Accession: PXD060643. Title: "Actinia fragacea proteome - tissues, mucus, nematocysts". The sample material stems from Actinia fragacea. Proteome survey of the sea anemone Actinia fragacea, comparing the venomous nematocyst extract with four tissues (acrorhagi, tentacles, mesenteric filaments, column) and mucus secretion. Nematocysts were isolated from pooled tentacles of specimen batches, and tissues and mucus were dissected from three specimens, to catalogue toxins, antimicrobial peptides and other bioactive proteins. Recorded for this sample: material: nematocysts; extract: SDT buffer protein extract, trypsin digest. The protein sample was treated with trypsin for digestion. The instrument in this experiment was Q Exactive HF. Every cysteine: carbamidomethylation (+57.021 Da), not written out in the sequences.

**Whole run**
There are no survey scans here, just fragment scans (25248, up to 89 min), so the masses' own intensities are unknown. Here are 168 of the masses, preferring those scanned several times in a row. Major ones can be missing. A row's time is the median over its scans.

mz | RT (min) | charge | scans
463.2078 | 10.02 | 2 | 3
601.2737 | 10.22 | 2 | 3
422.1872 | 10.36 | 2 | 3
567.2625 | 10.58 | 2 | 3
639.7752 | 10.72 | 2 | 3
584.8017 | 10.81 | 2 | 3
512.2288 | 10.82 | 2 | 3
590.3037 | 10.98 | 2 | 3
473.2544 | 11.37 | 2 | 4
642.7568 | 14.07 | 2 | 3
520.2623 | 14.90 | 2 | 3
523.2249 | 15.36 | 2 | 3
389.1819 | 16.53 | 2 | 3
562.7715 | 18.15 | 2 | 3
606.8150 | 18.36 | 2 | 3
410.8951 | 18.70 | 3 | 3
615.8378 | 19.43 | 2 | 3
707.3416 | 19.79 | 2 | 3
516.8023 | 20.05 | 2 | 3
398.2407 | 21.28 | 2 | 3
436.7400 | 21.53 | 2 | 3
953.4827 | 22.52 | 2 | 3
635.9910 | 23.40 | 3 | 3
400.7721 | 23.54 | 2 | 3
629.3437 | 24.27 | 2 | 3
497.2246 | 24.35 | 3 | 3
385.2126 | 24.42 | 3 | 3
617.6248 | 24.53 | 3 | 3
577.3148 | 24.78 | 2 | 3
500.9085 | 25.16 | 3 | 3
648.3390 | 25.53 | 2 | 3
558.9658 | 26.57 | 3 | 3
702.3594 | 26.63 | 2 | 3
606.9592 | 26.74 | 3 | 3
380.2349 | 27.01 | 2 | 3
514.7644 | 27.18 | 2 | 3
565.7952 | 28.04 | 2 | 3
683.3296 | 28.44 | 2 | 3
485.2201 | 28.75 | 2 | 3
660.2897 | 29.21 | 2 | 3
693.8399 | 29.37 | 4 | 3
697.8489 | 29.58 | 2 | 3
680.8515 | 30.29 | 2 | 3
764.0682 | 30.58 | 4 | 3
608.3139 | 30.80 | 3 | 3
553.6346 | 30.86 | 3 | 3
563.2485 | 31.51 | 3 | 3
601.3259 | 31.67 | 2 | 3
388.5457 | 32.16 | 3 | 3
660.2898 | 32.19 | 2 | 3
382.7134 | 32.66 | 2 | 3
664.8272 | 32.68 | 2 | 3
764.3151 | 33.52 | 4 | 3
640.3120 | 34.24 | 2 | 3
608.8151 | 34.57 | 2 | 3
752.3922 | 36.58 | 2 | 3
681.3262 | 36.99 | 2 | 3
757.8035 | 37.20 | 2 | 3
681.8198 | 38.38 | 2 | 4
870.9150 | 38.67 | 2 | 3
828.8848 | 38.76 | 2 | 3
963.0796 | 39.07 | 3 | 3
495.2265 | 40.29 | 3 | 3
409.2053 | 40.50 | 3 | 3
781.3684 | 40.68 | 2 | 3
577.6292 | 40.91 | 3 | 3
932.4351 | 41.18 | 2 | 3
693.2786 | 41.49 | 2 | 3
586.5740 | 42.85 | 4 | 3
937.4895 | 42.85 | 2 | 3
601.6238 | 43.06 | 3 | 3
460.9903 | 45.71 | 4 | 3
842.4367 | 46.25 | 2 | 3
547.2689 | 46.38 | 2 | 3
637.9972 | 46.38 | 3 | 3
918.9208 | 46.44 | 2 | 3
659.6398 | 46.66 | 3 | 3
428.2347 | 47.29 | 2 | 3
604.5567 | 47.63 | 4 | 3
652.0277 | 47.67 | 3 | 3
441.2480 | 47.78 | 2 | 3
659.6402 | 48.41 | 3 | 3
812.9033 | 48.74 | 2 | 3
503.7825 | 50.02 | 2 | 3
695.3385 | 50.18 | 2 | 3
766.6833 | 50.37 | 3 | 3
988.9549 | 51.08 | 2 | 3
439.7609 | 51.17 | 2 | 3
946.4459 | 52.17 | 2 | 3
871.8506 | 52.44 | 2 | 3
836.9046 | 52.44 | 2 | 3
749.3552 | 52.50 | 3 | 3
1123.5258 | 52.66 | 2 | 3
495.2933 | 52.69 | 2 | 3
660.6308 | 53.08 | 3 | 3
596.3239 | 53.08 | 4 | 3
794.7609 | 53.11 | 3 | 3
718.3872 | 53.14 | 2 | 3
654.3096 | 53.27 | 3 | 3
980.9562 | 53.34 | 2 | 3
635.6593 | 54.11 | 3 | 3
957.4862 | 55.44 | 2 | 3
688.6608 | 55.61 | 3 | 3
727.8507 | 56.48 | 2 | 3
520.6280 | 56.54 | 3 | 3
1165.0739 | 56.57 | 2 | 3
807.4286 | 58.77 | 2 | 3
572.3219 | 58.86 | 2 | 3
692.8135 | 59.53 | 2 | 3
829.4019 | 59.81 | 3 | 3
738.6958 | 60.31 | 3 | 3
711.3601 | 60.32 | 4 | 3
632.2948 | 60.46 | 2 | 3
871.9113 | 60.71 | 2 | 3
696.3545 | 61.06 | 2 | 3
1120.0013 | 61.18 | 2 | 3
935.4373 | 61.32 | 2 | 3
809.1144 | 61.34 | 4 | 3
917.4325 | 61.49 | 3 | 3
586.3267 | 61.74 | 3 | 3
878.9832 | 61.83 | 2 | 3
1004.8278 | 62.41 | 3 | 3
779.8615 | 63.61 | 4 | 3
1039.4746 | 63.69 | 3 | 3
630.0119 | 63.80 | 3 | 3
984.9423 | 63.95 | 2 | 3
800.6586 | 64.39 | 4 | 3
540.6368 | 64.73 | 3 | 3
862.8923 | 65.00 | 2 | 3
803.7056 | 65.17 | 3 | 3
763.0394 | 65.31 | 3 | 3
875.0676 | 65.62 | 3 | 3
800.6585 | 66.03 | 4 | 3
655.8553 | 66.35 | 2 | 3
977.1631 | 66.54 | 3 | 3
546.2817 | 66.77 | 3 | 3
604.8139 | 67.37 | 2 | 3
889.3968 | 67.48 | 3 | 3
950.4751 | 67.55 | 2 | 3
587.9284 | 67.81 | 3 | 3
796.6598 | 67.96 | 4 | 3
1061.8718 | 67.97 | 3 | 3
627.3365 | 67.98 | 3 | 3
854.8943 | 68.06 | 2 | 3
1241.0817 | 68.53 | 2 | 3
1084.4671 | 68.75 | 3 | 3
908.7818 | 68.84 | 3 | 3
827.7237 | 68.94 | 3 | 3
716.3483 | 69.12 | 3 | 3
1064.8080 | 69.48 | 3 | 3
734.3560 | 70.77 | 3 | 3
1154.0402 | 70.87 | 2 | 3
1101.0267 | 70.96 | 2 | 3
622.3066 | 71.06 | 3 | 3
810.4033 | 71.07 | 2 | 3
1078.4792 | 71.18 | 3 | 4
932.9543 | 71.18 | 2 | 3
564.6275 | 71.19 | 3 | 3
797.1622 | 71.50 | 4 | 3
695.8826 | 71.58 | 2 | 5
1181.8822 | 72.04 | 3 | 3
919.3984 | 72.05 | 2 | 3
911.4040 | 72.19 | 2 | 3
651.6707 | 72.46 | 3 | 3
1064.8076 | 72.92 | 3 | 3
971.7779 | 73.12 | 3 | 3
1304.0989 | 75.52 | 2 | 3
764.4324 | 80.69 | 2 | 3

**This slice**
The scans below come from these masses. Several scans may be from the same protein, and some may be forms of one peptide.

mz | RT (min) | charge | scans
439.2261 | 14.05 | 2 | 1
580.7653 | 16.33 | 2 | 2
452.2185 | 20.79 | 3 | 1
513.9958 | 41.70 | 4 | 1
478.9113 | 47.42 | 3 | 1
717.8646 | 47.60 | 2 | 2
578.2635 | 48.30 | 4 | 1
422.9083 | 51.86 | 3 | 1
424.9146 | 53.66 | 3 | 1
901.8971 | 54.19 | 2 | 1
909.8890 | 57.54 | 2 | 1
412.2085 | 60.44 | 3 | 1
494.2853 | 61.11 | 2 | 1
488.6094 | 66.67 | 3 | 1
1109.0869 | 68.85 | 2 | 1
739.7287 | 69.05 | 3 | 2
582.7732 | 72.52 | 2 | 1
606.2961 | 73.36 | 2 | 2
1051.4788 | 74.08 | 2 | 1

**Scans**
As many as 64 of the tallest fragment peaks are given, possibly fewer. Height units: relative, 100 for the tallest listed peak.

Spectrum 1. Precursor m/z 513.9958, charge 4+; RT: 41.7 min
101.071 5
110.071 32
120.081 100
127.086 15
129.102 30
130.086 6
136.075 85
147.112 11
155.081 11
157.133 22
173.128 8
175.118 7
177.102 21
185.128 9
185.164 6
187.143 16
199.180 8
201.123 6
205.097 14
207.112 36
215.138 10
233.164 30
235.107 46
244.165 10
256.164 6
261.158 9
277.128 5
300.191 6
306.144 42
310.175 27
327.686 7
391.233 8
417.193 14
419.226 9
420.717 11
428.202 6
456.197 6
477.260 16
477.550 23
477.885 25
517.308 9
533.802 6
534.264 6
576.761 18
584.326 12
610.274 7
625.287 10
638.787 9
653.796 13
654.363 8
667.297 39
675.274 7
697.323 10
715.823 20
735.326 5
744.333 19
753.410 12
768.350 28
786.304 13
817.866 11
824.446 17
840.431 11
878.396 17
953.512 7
Top hit: YAALFGPGGFGHGGTESHKY (prob. 0.99)
Peak assignments: 110.071 -> immonium H; 120.081 -> immonium F; 127.086 -> int(GP-CO); 136.075 -> immonium Y; 155.081 -> int(GP); 157.133 -> int(AL-CO); 177.102 -> int(FG-CO); 185.128 -> int(AL); 205.097 -> int(FG); 207.112 -> a2; 233.164 -> int(LF-CO); 235.107 -> b2; 256.164 -> int(AAL); 261.158 -> int(LF); 306.144 -> b3; 310.175 -> y2; 391.233 -> a4; 419.226 -> b4; 477.550 -> y14+++; 477.885 -> y14+++ 13C; 534.264 -> y4; 610.274 -> y11++; 638.787 -> y12++; 667.297 -> y13++; 715.823 -> y14++; 735.326 -> y15-H2O++; 744.333 -> y15++; 817.866 -> y16++; 878.396 -> y8

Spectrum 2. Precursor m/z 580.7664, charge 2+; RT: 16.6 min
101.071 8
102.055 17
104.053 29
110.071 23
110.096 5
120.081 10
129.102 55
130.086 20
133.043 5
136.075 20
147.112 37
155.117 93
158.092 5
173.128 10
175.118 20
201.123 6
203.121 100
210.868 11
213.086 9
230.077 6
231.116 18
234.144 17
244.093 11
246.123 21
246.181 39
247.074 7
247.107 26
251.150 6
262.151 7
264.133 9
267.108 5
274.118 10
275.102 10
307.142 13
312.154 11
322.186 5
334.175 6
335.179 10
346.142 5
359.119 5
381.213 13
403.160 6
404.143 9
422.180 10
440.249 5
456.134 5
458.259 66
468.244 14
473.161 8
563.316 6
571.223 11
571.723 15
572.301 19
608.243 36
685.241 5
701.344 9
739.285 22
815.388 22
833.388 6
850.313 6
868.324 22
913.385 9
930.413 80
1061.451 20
Top hit: VMDNENPDVK (prob. 0.99)
Peak assignments: 102.055 -> immonium E; 104.053 -> immonium M; 129.102 -> y1-H2O; 130.086 -> y1-NH3; 147.112 -> y1; 203.121 -> a2; 213.086 -> int(PD); 230.077 -> int(DN); 231.116 -> b2; 244.093 -> int(NE); 246.181 -> y2; 247.074 -> int(MD); 312.154 -> int(PDV); 346.142 -> b3; 359.119 -> int(DNE); 440.249 -> y4-H2O; 458.259 -> y4; 473.161 -> int(DNEN); 572.301 -> y5; 701.344 -> y6; 815.388 -> y7; 913.385 -> y8-NH3; 930.413 -> y8; 1061.451 -> y9

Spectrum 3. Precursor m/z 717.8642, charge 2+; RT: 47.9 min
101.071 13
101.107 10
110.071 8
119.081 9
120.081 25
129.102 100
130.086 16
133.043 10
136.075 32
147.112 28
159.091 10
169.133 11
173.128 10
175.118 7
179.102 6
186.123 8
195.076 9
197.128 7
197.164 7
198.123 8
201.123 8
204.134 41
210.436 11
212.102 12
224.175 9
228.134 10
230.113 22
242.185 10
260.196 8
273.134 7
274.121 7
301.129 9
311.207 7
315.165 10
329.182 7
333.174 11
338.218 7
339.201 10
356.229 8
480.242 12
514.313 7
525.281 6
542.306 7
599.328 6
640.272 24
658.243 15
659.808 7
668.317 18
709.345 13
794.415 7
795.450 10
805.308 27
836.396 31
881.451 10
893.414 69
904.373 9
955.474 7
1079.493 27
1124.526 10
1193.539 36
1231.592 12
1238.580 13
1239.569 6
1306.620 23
Top hit: KLNWGPVCFEGK (prob. 0.99)
Peak assignments: 101.107 -> a1; 120.081 -> immonium F; 129.102 -> y1-H2O; 130.086 -> y1-NH3; 133.043 -> immonium C(cam); 147.112 -> y1; 159.091 -> immonium W; 169.133 -> int(PV-CO); 186.123 -> y2-H2O; 197.128 -> int(PV); 204.134 -> y2; 224.175 -> b2-H2O; 228.134 -> int(LN); 242.185 -> b2; 273.134 -> int(NW-CO); 301.129 -> int(NW); 315.165 -> y3-H2O; 333.174 -> y3; 338.218 -> b3-H2O; 339.201 -> b3-NH3; 356.229 -> b3; 480.242 -> y4; 514.313 -> a4; 525.281 -> b4-NH3; 542.306 -> b4; 599.328 -> b5; 640.272 -> y5; 709.345 -> p-NH3++; 795.450 -> b7; 836.396 -> y7; 893.414 -> y8; 955.474 -> b8; 1079.493 -> y9; 1193.539 -> y10; 1231.592 -> b10; 1306.620 -> y11
Likely interfering peptide: TQVEPALGSHKDDTALNDAVFYCCR, charge 4, m/z 717.58; its peaks: 175.118 -> y1; 230.113 -> b2; 329.182 -> b3; 658.243 -> y4; 805.308 -> y5; 904.373 -> y6

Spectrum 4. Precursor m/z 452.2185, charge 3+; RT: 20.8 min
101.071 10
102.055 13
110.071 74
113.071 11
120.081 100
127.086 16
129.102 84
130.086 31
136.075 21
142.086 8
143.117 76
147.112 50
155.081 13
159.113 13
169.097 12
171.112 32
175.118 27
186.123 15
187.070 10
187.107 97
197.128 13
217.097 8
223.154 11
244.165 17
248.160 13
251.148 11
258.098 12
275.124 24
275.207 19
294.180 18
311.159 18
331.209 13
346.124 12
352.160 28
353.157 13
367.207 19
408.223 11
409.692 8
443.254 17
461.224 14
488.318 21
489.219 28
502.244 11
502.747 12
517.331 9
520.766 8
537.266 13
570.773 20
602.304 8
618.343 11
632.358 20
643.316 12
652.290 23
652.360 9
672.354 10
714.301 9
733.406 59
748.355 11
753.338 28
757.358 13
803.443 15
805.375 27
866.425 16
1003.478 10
Top hit: DVHHLTDENFK (prob. 0.99)
Peak assignments: 102.055 -> immonium E; 110.071 -> immonium H; 120.081 -> immonium F; 129.102 -> y1-H2O; 130.086 -> y1-NH3; 147.112 -> y1; 187.107 -> a2; 223.154 -> int(HL-CO); 251.148 -> int(HL); 275.124 -> int(HH); 294.180 -> y2; 346.124 -> int(TDE); 352.160 -> b3; 408.223 -> y3; 409.692 -> b7++; 461.224 -> a4; 489.219 -> b4; 502.244 -> y8++; 502.747 -> y8++ 13C; 537.266 -> y4; 570.773 -> y9++; 602.304 -> b5; 652.290 -> y5; 753.338 -> y6; 866.425 -> y7; 1003.478 -> y8

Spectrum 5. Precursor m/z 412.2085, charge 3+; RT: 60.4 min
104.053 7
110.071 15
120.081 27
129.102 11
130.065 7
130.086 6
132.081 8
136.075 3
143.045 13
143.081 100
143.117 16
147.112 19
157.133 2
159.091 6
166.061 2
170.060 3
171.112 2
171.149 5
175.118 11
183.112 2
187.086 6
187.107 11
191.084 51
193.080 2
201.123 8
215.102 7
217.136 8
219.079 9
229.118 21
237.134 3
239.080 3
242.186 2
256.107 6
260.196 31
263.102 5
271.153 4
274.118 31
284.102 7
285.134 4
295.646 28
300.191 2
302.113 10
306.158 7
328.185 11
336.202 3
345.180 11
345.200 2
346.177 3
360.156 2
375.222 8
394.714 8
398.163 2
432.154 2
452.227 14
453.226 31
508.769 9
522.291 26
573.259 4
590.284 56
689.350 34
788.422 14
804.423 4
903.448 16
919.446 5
Top hit: SMLDVVHFMR (prob. 0.99)
Peak assignments: 104.053 -> immonium M; 110.071 -> immonium H; 120.081 -> immonium F; 175.118 -> y1; 187.107 -> int(DV-CO); 191.084 -> a2; 201.123 -> int(LD-CO); 215.102 -> int(DV); 219.079 -> b2; 229.118 -> int(LD); 237.134 -> int(VH); 285.134 -> int(HF); 295.646 -> y4++; 306.158 -> y2; 328.185 -> int(LDV); 336.202 -> int(VVH); 345.180 -> y5++; 360.156 -> int(MLD); 394.714 -> y6++; 452.227 -> y7++; 453.226 -> y3; 508.769 -> y8++; 573.259 -> y4-NH3; 590.284 -> y4; 689.350 -> y5; 788.422 -> y6; 903.448 -> y7

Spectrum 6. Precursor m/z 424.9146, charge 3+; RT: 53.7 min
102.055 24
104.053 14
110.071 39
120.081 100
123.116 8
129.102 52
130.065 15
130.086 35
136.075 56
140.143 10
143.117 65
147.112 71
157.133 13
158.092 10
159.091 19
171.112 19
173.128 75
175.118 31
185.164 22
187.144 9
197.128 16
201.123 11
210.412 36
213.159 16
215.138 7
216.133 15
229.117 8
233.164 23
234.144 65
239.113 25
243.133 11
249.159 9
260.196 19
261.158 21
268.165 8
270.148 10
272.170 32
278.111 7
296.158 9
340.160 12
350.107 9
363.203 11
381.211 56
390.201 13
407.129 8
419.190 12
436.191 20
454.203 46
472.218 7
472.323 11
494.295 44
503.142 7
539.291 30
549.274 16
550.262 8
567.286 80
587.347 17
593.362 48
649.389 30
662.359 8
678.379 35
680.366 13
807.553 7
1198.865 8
Top hit: THTNLLVLFSK (prob. 0.99)
Peak assignments: 110.071 -> immonium H; 120.081 -> immonium F; 129.102 -> y1-H2O; 130.086 -> y1-NH3; 147.112 -> y1; 185.164 -> int(LV-CO); 213.159 -> int(LV); 216.133 -> y2-H2O; 233.164 -> int(LF-CO); 234.144 -> y2; 239.113 -> b2; 261.158 -> int(LF); 340.160 -> b3; 363.203 -> y3-H2O; 381.211 -> y3; 436.191 -> b4-H2O; 454.203 -> b4; 494.295 -> y4; 539.291 -> a5; 549.274 -> b5-H2O; 550.262 -> b5-NH3; 567.286 -> b5; 593.362 -> y5; 662.359 -> b6-H2O; 680.366 -> b6

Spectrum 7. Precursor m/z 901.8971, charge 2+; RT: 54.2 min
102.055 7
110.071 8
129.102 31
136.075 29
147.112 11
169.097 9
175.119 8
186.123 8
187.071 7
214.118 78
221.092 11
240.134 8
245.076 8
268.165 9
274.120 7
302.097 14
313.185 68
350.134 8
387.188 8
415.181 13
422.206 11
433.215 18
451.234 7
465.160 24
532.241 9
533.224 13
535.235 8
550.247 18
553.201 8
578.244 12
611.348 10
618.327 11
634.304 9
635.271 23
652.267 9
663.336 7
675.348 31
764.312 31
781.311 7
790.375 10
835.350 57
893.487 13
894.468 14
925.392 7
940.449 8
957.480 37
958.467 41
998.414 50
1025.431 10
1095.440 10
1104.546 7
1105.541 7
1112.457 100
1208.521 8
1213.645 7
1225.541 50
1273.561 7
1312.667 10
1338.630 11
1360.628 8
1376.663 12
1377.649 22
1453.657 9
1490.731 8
Top hit: YGEDLLNYAESDNSGR (prob. 0.99)
Peak assignments: 102.055 -> immonium E; 136.075 -> immonium Y; 175.119 -> y1; 187.071 -> int(GE); 221.092 -> b2; 245.076 -> int(ED); 302.097 -> int(GED); 350.134 -> b3; 415.181 -> int(GEDL); 433.215 -> y4; 465.160 -> b4; 550.247 -> a5; 578.244 -> b5; 635.271 -> y6; 764.312 -> y7; 835.350 -> y8; 998.414 -> y9; 1095.440 -> y10-NH3; 1112.457 -> y10; 1208.521 -> y11-NH3; 1225.541 -> y11; 1338.630 -> y12; 1453.657 -> y13

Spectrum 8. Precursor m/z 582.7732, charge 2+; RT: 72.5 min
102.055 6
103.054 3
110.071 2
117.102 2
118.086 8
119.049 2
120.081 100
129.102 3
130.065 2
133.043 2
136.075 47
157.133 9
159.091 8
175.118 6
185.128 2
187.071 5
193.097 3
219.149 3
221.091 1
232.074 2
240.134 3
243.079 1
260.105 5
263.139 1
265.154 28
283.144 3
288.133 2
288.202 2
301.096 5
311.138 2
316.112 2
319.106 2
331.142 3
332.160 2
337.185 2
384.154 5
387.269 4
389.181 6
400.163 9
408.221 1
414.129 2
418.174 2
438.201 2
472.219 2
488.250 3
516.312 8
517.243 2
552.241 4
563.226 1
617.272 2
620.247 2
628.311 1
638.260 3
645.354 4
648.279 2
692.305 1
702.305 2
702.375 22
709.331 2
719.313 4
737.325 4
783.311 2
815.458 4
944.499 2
Top hit: VCASVYGYFV (prob. 0.99)
Peak assignments: 118.086 -> y1; 120.081 -> immonium F; 133.043 -> immonium C(cam); 136.075 -> immonium Y; 193.097 -> int(YG-CO); 221.091 -> int(YG); 232.074 -> int(CA); 260.105 -> b2; 263.139 -> int(VY); 265.154 -> y2; 283.144 -> int(YF-CO); 301.096 -> int(CAS-H2O); 311.138 -> int(YF); 319.106 -> int(CAS); 331.142 -> b3; 384.154 -> int(YGY); 400.163 -> b4-H2O; 418.174 -> b4; 517.243 -> b5; 709.331 -> a7; 719.313 -> b7-H2O; 737.325 -> b7

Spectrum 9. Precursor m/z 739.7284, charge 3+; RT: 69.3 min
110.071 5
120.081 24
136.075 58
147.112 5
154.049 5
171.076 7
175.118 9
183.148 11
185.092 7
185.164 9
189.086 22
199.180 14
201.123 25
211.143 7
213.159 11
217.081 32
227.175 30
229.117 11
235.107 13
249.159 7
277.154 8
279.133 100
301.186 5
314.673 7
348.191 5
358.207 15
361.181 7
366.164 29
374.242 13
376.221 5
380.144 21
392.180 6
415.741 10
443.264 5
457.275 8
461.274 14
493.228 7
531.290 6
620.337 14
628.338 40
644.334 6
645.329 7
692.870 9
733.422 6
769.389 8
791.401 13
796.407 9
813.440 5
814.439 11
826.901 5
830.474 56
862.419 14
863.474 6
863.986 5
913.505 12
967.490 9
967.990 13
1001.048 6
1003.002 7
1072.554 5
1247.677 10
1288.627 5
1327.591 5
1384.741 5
Top hit: SEYLVLQHGFNVPLYVGGPK (prob. 0.99)
Peak assignments: 110.071 -> immonium H; 120.081 -> immonium F; 136.075 -> immonium Y; 147.112 -> y1; 189.086 -> a2; 217.081 -> b2; 301.186 -> y3; 358.207 -> y4; 376.221 -> int(YLV); 380.144 -> b3; 415.741 -> y8++; 457.275 -> y5; 493.228 -> b4; 620.337 -> y6; 692.870 -> y13++; 733.422 -> y7; 813.440 -> y15++; 830.474 -> y8; 1001.048 -> y18++; 1247.677 -> y12; 1288.627 -> b11; 1384.741 -> y13

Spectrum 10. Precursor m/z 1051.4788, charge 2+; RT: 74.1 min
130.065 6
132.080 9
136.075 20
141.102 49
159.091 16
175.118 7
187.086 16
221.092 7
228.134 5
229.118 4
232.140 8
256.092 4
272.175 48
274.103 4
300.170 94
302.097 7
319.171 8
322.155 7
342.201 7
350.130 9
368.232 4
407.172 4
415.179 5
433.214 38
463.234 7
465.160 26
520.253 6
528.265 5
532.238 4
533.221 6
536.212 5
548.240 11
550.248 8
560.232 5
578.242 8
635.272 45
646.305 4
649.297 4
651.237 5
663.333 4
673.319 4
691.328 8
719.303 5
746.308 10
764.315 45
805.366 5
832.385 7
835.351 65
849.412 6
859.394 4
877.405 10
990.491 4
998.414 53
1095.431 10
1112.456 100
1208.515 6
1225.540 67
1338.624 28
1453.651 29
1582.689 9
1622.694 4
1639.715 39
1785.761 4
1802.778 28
Compared with scan 7, the neutral mass is about 299.16 Da heavier. Shared peaks include that scan's y1, y4, y6, y8, y9, y10, y11 and y13. Shifted by that mass: that scan's b2 to 520.253 (b4 here), b3 to 649.297 (b5 here), b4 to 764.315 (b6 here), b5 to 877.405 (b7 here).
Top hit: LWYGEDLLNYAESDNSGR (prob. 0.99)
Peak assignments: 136.075 -> immonium Y; 159.091 -> immonium W; 175.118 -> y1; 221.092 -> int(YG); 228.134 -> int(LN); 229.118 -> int(DL); 232.140 -> y2; 272.175 -> a2; 300.170 -> b2; 302.097 -> int(GED); 319.171 -> y3; 342.201 -> int(DLL); 407.172 -> int(WYG); 415.179 -> int(GEDL); 433.214 -> y4; 463.234 -> b3; 465.160 -> int(YGED); 520.253 -> b4; 536.212 -> int(WYGE); 548.240 -> y5; 635.272 -> y6; 649.297 -> b5; 746.308 -> b6-H2O; 764.315 -> b6; 835.351 -> y8; 849.412 -> a7; 859.394 -> b7-H2O; 877.405 -> b7; 990.491 -> b8; 998.414 -> y9; 1095.431 -> y10-NH3; 1112.456 -> y10; 1208.515 -> y11-NH3; 1225.540 -> y11; 1338.624 -> b11; 1453.651 -> y13; 1582.689 -> y14; 1622.694 -> y15-NH3; 1639.715 -> y15; 1785.761 -> y16-NH3; 1802.778 -> y16

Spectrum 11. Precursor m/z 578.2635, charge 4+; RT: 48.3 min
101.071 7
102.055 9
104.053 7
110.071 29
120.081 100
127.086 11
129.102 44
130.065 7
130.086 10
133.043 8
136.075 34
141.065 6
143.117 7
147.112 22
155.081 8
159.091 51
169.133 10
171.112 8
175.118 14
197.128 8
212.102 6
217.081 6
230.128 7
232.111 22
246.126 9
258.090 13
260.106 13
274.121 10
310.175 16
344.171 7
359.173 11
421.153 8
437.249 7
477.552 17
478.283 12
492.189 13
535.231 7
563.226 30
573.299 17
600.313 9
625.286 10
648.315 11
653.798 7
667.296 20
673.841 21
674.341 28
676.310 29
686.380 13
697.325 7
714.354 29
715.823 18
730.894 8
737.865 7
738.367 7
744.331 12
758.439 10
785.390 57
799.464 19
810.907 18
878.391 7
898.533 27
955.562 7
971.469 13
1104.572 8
Against scan 1, this peptide measures about 257.07 Da heavier. Recurring here: scan 1's y2, y8, y13++, y14++, y14+++ and y15++. Moved by the same mass: that scan's b2 to 492.189 (b4 here), b3 to 563.226 (b5 here), b4 to 676.310 (b6 here).
Top hit: PCYAALFGPGGFGHGGTESHKY (prob. 0.90)
Peak assignments: 102.055 -> immonium E; 110.071 -> immonium H; 120.081 -> immonium F; 133.043 -> immonium C(cam); 136.075 -> immonium Y; 212.102 -> int(GPG); 258.090 -> b2; 310.175 -> y2; 359.173 -> int(FGPG); 421.153 -> b3; 477.552 -> y14+++; 492.189 -> b4; 535.231 -> a5; 563.226 -> b5; 648.315 -> a6; 667.296 -> y13++; 676.310 -> b6; 715.823 -> y14++; 744.331 -> y15++; 878.391 -> y8

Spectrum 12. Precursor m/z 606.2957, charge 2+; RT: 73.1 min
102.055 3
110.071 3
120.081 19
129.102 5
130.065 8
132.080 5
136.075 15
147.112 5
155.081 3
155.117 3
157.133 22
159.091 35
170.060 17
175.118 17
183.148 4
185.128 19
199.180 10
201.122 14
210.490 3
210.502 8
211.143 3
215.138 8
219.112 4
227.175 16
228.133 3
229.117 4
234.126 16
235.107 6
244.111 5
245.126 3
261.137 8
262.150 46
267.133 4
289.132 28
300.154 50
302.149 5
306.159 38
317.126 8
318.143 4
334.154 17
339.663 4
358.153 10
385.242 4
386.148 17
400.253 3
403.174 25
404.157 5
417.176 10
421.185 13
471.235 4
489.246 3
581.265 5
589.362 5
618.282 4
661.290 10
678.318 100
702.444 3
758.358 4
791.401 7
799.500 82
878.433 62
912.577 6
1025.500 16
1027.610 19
Top hit: WFSIPGFDSR (prob. 0.99)
Peak assignments: 120.081 -> immonium F; 155.081 -> int(PG); 159.091 -> immonium W; 175.118 -> y1; 183.148 -> int(IP-CO); 201.122 -> int(SI); 211.143 -> int(IP); 235.107 -> int(FS); 245.126 -> y2-NH3; 262.150 -> y2; 302.149 -> int(PGF); 306.159 -> a2; 334.154 -> b2; 339.663 -> y6++; 403.174 -> b3-H2O; 417.176 -> int(PGFD); 421.185 -> b3; 581.265 -> y5; 661.290 -> y6-NH3; 678.318 -> y6; 791.401 -> y7; 878.433 -> y8; 1025.500 -> y9

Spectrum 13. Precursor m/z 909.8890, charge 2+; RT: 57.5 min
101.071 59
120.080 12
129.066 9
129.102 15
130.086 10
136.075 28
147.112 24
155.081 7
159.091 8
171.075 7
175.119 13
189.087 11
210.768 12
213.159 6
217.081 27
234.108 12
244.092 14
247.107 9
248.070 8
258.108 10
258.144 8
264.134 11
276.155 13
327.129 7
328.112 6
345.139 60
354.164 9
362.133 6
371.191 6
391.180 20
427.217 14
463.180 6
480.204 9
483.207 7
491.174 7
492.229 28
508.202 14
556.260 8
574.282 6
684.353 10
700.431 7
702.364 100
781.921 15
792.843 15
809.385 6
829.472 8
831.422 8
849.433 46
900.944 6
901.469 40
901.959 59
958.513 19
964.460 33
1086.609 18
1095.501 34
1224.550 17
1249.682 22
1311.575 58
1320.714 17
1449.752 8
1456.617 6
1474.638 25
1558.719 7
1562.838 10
Top hit: TDQYSEMDFPLTDEK (prob. 0.99)
Peak assignments: 101.071 -> immonium Q; 120.080 -> immonium F; 129.102 -> y1-H2O; 130.086 -> y1-NH3; 136.075 -> immonium Y; 147.112 -> y1; 189.087 -> a2; 217.081 -> b2; 244.092 -> int(DQ); 258.144 -> y2-H2O; 276.155 -> y2; 327.129 -> b3-H2O; 328.112 -> b3-NH3; 345.139 -> b3; 391.180 -> y3; 427.217 -> int(PLTD); 480.204 -> a4; 491.174 -> b4-NH3; 492.229 -> y4; 508.202 -> b4; 556.260 -> int(PLTDE); 684.353 -> y6-H2O; 702.364 -> y6; 792.843 -> y13-H2O++; 831.422 -> y7-H2O; 849.433 -> y7; 964.460 -> y8; 1095.501 -> y9; 1224.550 -> y10; 1311.575 -> y11; 1456.617 -> y12-H2O; 1474.638 -> y12

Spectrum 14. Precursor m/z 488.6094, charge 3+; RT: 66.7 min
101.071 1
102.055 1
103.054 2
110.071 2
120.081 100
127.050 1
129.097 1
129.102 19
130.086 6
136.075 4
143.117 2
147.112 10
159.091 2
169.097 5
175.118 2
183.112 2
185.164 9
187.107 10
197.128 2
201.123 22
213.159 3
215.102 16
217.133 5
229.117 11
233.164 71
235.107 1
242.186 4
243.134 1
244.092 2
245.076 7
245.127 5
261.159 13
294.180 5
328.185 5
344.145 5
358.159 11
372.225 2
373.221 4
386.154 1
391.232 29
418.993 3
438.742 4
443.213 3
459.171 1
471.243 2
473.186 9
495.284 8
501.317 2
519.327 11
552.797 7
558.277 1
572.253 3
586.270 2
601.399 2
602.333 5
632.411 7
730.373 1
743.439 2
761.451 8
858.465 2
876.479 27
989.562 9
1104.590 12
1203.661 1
Top hit: FIVDIEDIKPFK (prob. 0.90) or FIVDIDEIKPFK (prob. 0.05)
The order of two neighbouring residues is in doubt.
Peak assignments for the first candidate: 102.055 -> immonium E; 120.081 -> immonium F; 129.102 -> y1-H2O; 130.086 -> y1-NH3; 147.112 -> y1; 185.164 -> int(IV-CO); 187.107 -> int(VD-CO); 201.123 -> int(DI-CO); 213.159 -> int(IV); 215.102 -> int(VD); 217.133 -> int(PF-CO); 229.117 -> int(DI); 233.164 -> a2; 242.186 -> int(IK); 243.134 -> int(IE); 245.076 -> int(ED); 245.127 -> int(PF); 261.159 -> b2; 294.180 -> y2; 328.185 -> int(IVD); 358.159 -> int(DIE); 373.221 -> y3-H2O; 391.232 -> y3; 438.742 -> y7++; 471.243 -> int(IEDI); 473.186 -> int(DIED); 495.284 -> y8++; 501.317 -> y4-H2O; 519.327 -> y4; 552.797 -> y9++; 602.333 -> y10++; 632.411 -> y5; 858.465 -> y7-H2O; 876.479 -> y7; 989.562 -> y8; 1104.590 -> y9; 1203.661 -> y10

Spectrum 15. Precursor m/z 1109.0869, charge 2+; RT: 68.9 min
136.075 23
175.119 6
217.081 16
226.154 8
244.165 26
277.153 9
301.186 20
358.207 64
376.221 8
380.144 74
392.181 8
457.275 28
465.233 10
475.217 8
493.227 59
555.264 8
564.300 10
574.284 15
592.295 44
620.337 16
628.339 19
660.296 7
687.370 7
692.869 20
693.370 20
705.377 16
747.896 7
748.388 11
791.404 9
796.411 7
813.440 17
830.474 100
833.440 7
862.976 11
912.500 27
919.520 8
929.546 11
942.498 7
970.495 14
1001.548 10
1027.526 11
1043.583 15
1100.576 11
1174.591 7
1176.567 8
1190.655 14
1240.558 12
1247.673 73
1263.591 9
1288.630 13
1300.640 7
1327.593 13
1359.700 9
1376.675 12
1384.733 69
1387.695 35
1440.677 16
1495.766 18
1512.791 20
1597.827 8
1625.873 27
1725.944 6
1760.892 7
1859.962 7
Same neutral mass as scan 9, at another charge and at about the same time. The peaks in common include scan 9's y4, y5, y6, y8, y12, y13, y13++ and y15++.
Top hit: SEYLVLQHGFNVPLYVGGPK (prob. 0.99)
Peak assignments: 136.075 -> immonium Y; 217.081 -> b2; 226.154 -> y2-H2O; 244.165 -> y2; 277.153 -> int(YL); 301.186 -> y3; 358.207 -> y4; 376.221 -> int(YLV); 380.144 -> b3; 457.275 -> y5; 465.233 -> a4; 475.217 -> b4-H2O; 493.227 -> b4; 564.300 -> a5; 574.284 -> b5-H2O; 592.295 -> b5; 620.337 -> y6; 687.370 -> b6-H2O; 692.869 -> y13++; 693.370 -> y13++ 13C; 705.377 -> b6; 748.388 -> y14-NH3++; 813.440 -> y15++; 830.474 -> y8; 833.440 -> b7; 862.976 -> y16++; 919.520 -> y17++; 929.546 -> y9; 942.498 -> a8; 970.495 -> b8; 1027.526 -> b9; 1043.583 -> y10; 1100.576 -> p-NH3++; 1174.591 -> b10; 1190.655 -> y11; 1247.673 -> y12; 1288.630 -> b11; 1359.700 -> a12; 1384.733 -> y13; 1387.695 -> b12; 1495.766 -> y14-NH3; 1512.791 -> y14; 1597.827 -> b14; 1625.873 -> y15; 1760.892 -> b15; 1859.962 -> b16

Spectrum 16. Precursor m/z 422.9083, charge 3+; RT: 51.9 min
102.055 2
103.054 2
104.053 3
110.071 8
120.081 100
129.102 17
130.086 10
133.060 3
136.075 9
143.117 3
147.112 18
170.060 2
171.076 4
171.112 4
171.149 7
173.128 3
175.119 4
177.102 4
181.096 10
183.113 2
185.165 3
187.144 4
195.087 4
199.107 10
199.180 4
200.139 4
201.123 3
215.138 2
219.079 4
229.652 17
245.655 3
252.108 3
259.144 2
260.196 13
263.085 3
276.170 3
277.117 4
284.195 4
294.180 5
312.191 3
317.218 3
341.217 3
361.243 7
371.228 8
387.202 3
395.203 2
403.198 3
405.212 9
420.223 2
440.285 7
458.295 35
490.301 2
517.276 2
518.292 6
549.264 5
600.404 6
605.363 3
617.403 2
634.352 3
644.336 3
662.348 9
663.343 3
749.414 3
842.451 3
Top hit: KFEISGFPTIK (prob. 0.99)
Peak assignments: 102.055 -> immonium E; 120.081 -> immonium F; 129.102 -> y1-H2O; 130.086 -> y1-NH3; 147.112 -> y1; 171.112 -> int(PT-CO); 173.128 -> int(IS-CO); 181.096 -> int(PT-H2O); 183.113 -> int(IS-H2O); 187.144 -> int(TI-CO); 199.107 -> int(PT); 201.123 -> int(IS); 215.138 -> int(TI); 229.652 -> y4++; 259.144 -> b2-NH3; 260.196 -> y2; 276.170 -> b2; 277.117 -> int(FE); 294.180 -> y5-H2O++; 312.191 -> int(PTI); 361.243 -> y3; 387.202 -> b3-H2O; 403.198 -> int(GFPT); 405.212 -> b3; 440.285 -> y4-H2O; 458.295 -> y4; 490.301 -> a4; 518.292 -> b4; 605.363 -> y5; 634.352 -> a6; 644.336 -> b6-H2O; 662.348 -> b6; 749.414 -> y7

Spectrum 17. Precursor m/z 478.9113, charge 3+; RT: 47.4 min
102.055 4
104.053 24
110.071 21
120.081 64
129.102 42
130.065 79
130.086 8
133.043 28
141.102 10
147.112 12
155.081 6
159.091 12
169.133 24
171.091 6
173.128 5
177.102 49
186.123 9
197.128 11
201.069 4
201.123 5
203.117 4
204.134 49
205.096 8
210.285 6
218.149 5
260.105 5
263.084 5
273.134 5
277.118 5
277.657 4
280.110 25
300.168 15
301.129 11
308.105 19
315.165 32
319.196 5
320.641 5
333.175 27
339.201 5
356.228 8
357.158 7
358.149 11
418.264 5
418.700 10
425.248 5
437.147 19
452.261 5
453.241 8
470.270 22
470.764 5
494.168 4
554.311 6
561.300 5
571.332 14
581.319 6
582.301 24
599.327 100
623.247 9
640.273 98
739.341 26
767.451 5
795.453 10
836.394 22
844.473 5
Same neutral mass as scan 3, at another charge and at about the same time. Shared peaks include scan 3's b3, b5, b7, y1, y2, y3, y5 and y7.
Top hit: KLNWGPVCFEGK (prob. 0.99)
Peak assignments: 102.055 -> immonium E; 120.081 -> immonium F; 129.102 -> y1-H2O; 130.086 -> y1-NH3; 133.043 -> immonium C(cam); 147.112 -> y1; 155.081 -> int(GP); 159.091 -> immonium W; 169.133 -> int(PV-CO); 186.123 -> y2-H2O; 197.128 -> int(PV); 204.134 -> y2; 260.105 -> int(VC); 273.134 -> int(NW-CO); 277.118 -> int(FE); 280.110 -> int(CF-CO); 300.168 -> b5++; 301.129 -> int(NW); 308.105 -> int(CF); 315.165 -> y3-H2O; 320.641 -> y5++; 333.175 -> y3; 339.201 -> b3-NH3; 356.228 -> b3; 357.158 -> int(PVC); 358.149 -> int(NWG); 418.700 -> y7++; 437.147 -> int(CFE); 494.168 -> int(CFEG); 571.332 -> a5; 581.319 -> b5-H2O; 582.301 -> b5-NH3; 599.327 -> b5; 623.247 -> y5-NH3; 640.273 -> y5; 739.341 -> y6; 767.451 -> a7; 795.453 -> b7; 836.394 -> y7

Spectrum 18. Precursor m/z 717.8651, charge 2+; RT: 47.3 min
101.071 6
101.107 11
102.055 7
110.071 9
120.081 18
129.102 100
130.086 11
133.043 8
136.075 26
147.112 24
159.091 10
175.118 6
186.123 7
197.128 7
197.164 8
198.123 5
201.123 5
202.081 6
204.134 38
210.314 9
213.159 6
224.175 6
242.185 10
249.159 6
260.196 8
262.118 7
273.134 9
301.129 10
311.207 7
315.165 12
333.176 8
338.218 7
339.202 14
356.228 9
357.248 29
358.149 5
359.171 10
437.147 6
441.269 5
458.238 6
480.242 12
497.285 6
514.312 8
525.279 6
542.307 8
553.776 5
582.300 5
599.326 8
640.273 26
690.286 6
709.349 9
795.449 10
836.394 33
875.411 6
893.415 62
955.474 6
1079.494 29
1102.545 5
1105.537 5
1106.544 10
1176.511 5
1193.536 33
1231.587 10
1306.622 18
Same precursor as scan 3. The peaks in common include that scan's y3, y4, y5, y7, y8, y9, y10 and y11.
Top hit: KLNWGPVCFEGK (prob. 0.99)
Peak assignments: 101.107 -> a1; 102.055 -> immonium E; 120.081 -> immonium F; 129.102 -> y1-H2O; 130.086 -> y1-NH3; 133.043 -> immonium C(cam); 147.112 -> y1; 159.091 -> immonium W; 186.123 -> y2-H2O; 197.128 -> int(PV); 204.134 -> y2; 224.175 -> b2-H2O; 242.185 -> b2; 273.134 -> int(NW-CO); 301.129 -> int(NW); 315.165 -> y3-H2O; 333.176 -> y3; 338.218 -> b3-H2O; 339.202 -> b3-NH3; 356.228 -> b3; 358.149 -> int(NWG); 437.147 -> int(CFE); 480.242 -> y4; 514.312 -> a4; 525.279 -> b4-NH3; 542.307 -> b4; 582.300 -> b5-NH3; 599.326 -> b5; 640.273 -> y5; 690.286 -> int(PVCFEG); 709.349 -> p-NH3++; 795.449 -> b7; 836.394 -> y7; 875.411 -> y8-H2O; 893.415 -> y8; 955.474 -> b8; 1079.494 -> y9; 1102.545 -> b9; 1176.511 -> y10-NH3; 1193.536 -> y10; 1231.587 -> b10; 1306.622 -> y11

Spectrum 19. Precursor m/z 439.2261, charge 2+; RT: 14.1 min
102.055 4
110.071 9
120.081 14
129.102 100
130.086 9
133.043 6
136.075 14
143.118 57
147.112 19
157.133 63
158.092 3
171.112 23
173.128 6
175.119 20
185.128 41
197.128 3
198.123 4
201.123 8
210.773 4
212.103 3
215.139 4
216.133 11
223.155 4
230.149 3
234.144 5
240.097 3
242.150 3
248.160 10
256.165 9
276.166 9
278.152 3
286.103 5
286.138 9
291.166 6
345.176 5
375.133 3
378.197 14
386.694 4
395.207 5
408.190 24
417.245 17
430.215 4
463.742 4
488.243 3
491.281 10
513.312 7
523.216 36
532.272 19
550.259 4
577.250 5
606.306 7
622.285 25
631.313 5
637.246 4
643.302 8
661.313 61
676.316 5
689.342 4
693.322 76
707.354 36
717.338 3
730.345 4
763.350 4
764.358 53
Top hit: LAAVDCTK (prob. 0.99)
Peak assignments: 129.102 -> y1-H2O; 130.086 -> y1-NH3; 133.043 -> immonium C(cam); 147.112 -> y1; 157.133 -> a2; 185.128 -> b2; 230.149 -> y2-H2O; 242.150 -> int(AAV); 248.160 -> y2; 256.165 -> b3; 286.138 -> int(AVD); 375.133 -> int(VDC); 408.190 -> y3; 430.215 -> p-H2O++; 523.216 -> y4; 622.285 -> y5; 693.322 -> y6; 764.358 -> y7

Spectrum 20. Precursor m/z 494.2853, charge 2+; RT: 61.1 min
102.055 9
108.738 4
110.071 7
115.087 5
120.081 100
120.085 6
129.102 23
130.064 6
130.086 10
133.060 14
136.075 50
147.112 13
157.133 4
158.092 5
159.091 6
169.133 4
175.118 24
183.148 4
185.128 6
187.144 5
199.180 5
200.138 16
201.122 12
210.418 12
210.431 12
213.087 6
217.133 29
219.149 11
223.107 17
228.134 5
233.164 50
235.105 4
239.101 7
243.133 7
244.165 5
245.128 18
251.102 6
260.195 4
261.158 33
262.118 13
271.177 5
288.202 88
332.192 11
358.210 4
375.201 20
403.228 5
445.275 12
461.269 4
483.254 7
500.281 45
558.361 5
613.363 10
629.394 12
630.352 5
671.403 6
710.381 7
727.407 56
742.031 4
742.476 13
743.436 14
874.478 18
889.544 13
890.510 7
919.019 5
Top hit: LFNIPDIR (prob. 0.99)
Peak assignments: 120.081 -> immonium F; 158.092 -> y1-NH3; 175.118 -> y1; 200.138 -> int(NI-CO); 213.087 -> int(PD); 228.134 -> int(NI); 233.164 -> a2; 261.158 -> b2; 262.118 -> int(FN); 271.177 -> y2-NH3; 288.202 -> y2; 375.201 -> b3; 403.228 -> y3; 483.254 -> y4-NH3; 500.281 -> y4; 613.363 -> y5; 710.381 -> y6-NH3; 727.407 -> y6; 874.478 -> y7

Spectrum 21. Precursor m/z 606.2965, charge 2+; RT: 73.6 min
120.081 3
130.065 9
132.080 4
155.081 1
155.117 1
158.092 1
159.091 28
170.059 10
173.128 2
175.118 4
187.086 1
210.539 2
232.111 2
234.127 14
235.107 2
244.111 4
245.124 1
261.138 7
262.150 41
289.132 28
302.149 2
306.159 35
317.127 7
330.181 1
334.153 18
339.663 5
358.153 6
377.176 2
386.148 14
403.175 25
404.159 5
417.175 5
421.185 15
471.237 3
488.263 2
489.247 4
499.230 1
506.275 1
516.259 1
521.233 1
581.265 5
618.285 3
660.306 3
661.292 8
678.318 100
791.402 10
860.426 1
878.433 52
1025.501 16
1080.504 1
Same precursor as scan 12. Shared peaks include that scan's y1, y2, y5, y6, y6++, y7, y8 and y9.
Top hit: WFSIPGFDSR (prob. 0.99)
Peak assignments: 120.081 -> immonium F; 155.081 -> int(PG); 158.092 -> y1-NH3; 159.091 -> immonium W; 175.118 -> y1; 235.107 -> int(FS); 245.124 -> y2-NH3; 262.150 -> y2; 302.149 -> int(PGF); 306.159 -> a2; 334.153 -> b2; 339.663 -> y6++; 377.176 -> y3; 403.175 -> b3-H2O; 417.175 -> int(PGFD); 421.185 -> b3; 516.259 -> b4-H2O; 581.265 -> y5; 660.306 -> y6-H2O; 661.292 -> y6-NH3; 678.318 -> y6; 791.402 -> y7; 860.426 -> y8-H2O; 878.433 -> y8; 1025.501 -> y9

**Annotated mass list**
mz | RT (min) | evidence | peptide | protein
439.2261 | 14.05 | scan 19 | LAAVDCTK | Probable protein disulfide-isomerase A4 isoform X1 (A0A6P8IXX3)
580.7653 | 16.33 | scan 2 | VMDNENPDVK | Probable protein disulfide-isomerase A4 isoform X1 (A0A6P8IXX3)
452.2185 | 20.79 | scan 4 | DVHHLTDENFK | Probable protein disulfide-isomerase A4 isoform X1 (A0A6P8IXX3)
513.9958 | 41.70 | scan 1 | YAALFGPGGFGHGGTESHKY | Cysteine-rich protein 2-like (A0A6P8I2K4)
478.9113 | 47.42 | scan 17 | KLNWGPVCFEGK | Uncharacterized protein LOC116302086 (A0A6P8IJR2)
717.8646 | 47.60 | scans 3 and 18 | KLNWGPVCFEGK | Uncharacterized protein LOC116302086 (A0A6P8IJR2)
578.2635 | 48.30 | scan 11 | PCYAALFGPGGFGHGGTESHKY | Cysteine-rich protein 2-like (A0A6P8I2K4)
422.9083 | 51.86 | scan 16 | KFEISGFPTIK | Probable protein disulfide-isomerase A4 isoform X1 (A0A6P8IXX3)
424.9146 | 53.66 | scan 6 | THTNLLVLFSK | Probable protein disulfide-isomerase A4 isoform X1 (A0A6P8IXX3)
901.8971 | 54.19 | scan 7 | YGEDLLNYAESDNSGR | Uncharacterized protein LOC116302086 (A0A6P8IJR2)
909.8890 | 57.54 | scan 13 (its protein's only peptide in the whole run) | TDQYSEMDFPLTDEK | Uncharacterized protein LOC116296526 (A0A6P8I5Z4) (rests on one peptide)
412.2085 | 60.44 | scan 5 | SMLDVVHFMR | Probable protein disulfide-isomerase A4 isoform X1 (A0A6P8IXX3)
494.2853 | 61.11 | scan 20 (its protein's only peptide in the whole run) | LFNIPDIR | Phenylalanine--tRNA ligase, mitochondrial (A0A6P8IA96) (rests on one peptide)
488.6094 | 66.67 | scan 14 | FIVDIEDIKPFK | Probable protein disulfide-isomerase A4 isoform X1 (A0A6P8IXX3)
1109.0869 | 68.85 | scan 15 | SEYLVLQHGFNVPLYVGGPK | Uncharacterized protein LOC116302086 (A0A6P8IJR2)
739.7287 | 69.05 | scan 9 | SEYLVLQHGFNVPLYVGGPK | Uncharacterized protein LOC116302086 (A0A6P8IJR2)
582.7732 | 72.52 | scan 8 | VCASVYGYFV | Uncharacterized protein LOC116302086 (A0A6P8IJR2)
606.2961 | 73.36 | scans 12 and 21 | WFSIPGFDSR | Uncharacterized protein LOC116302086 (A0A6P8IJR2)
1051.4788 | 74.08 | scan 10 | LWYGEDLLNYAESDNSGR | a variant or close relative of Uncharacterized protein LOC116302086 (A0A6P8IJR2)

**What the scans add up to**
- Scans 1 and 11: 2 peptides of Cysteine-rich protein 2-like (LOC116297631, A0A6P8I2K4, Actinia tenebrosa). These scans cover residues 136-157 of its 157 residues.
- Scans 2, 4, 5, 6, 14, 16 and 19: 7 peptides of Probable protein disulfide-isomerase A4 isoform X1 (LOC116305047, A0A6P8IXX3, Actinia tenebrosa). These scans cover residues 32-43, 48-58, 396-406, 573-580, 587-597, 818-827 and 868-877 of its 1111 residues.
- Scans 3, 7, 8, 9, 10, 12, 15, 17, 18 and 21: 6 peptides of Uncharacterized protein LOC116302086 (LOC116302086, A0A6P8IJR2, Actinia tenebrosa) or of its close relatives.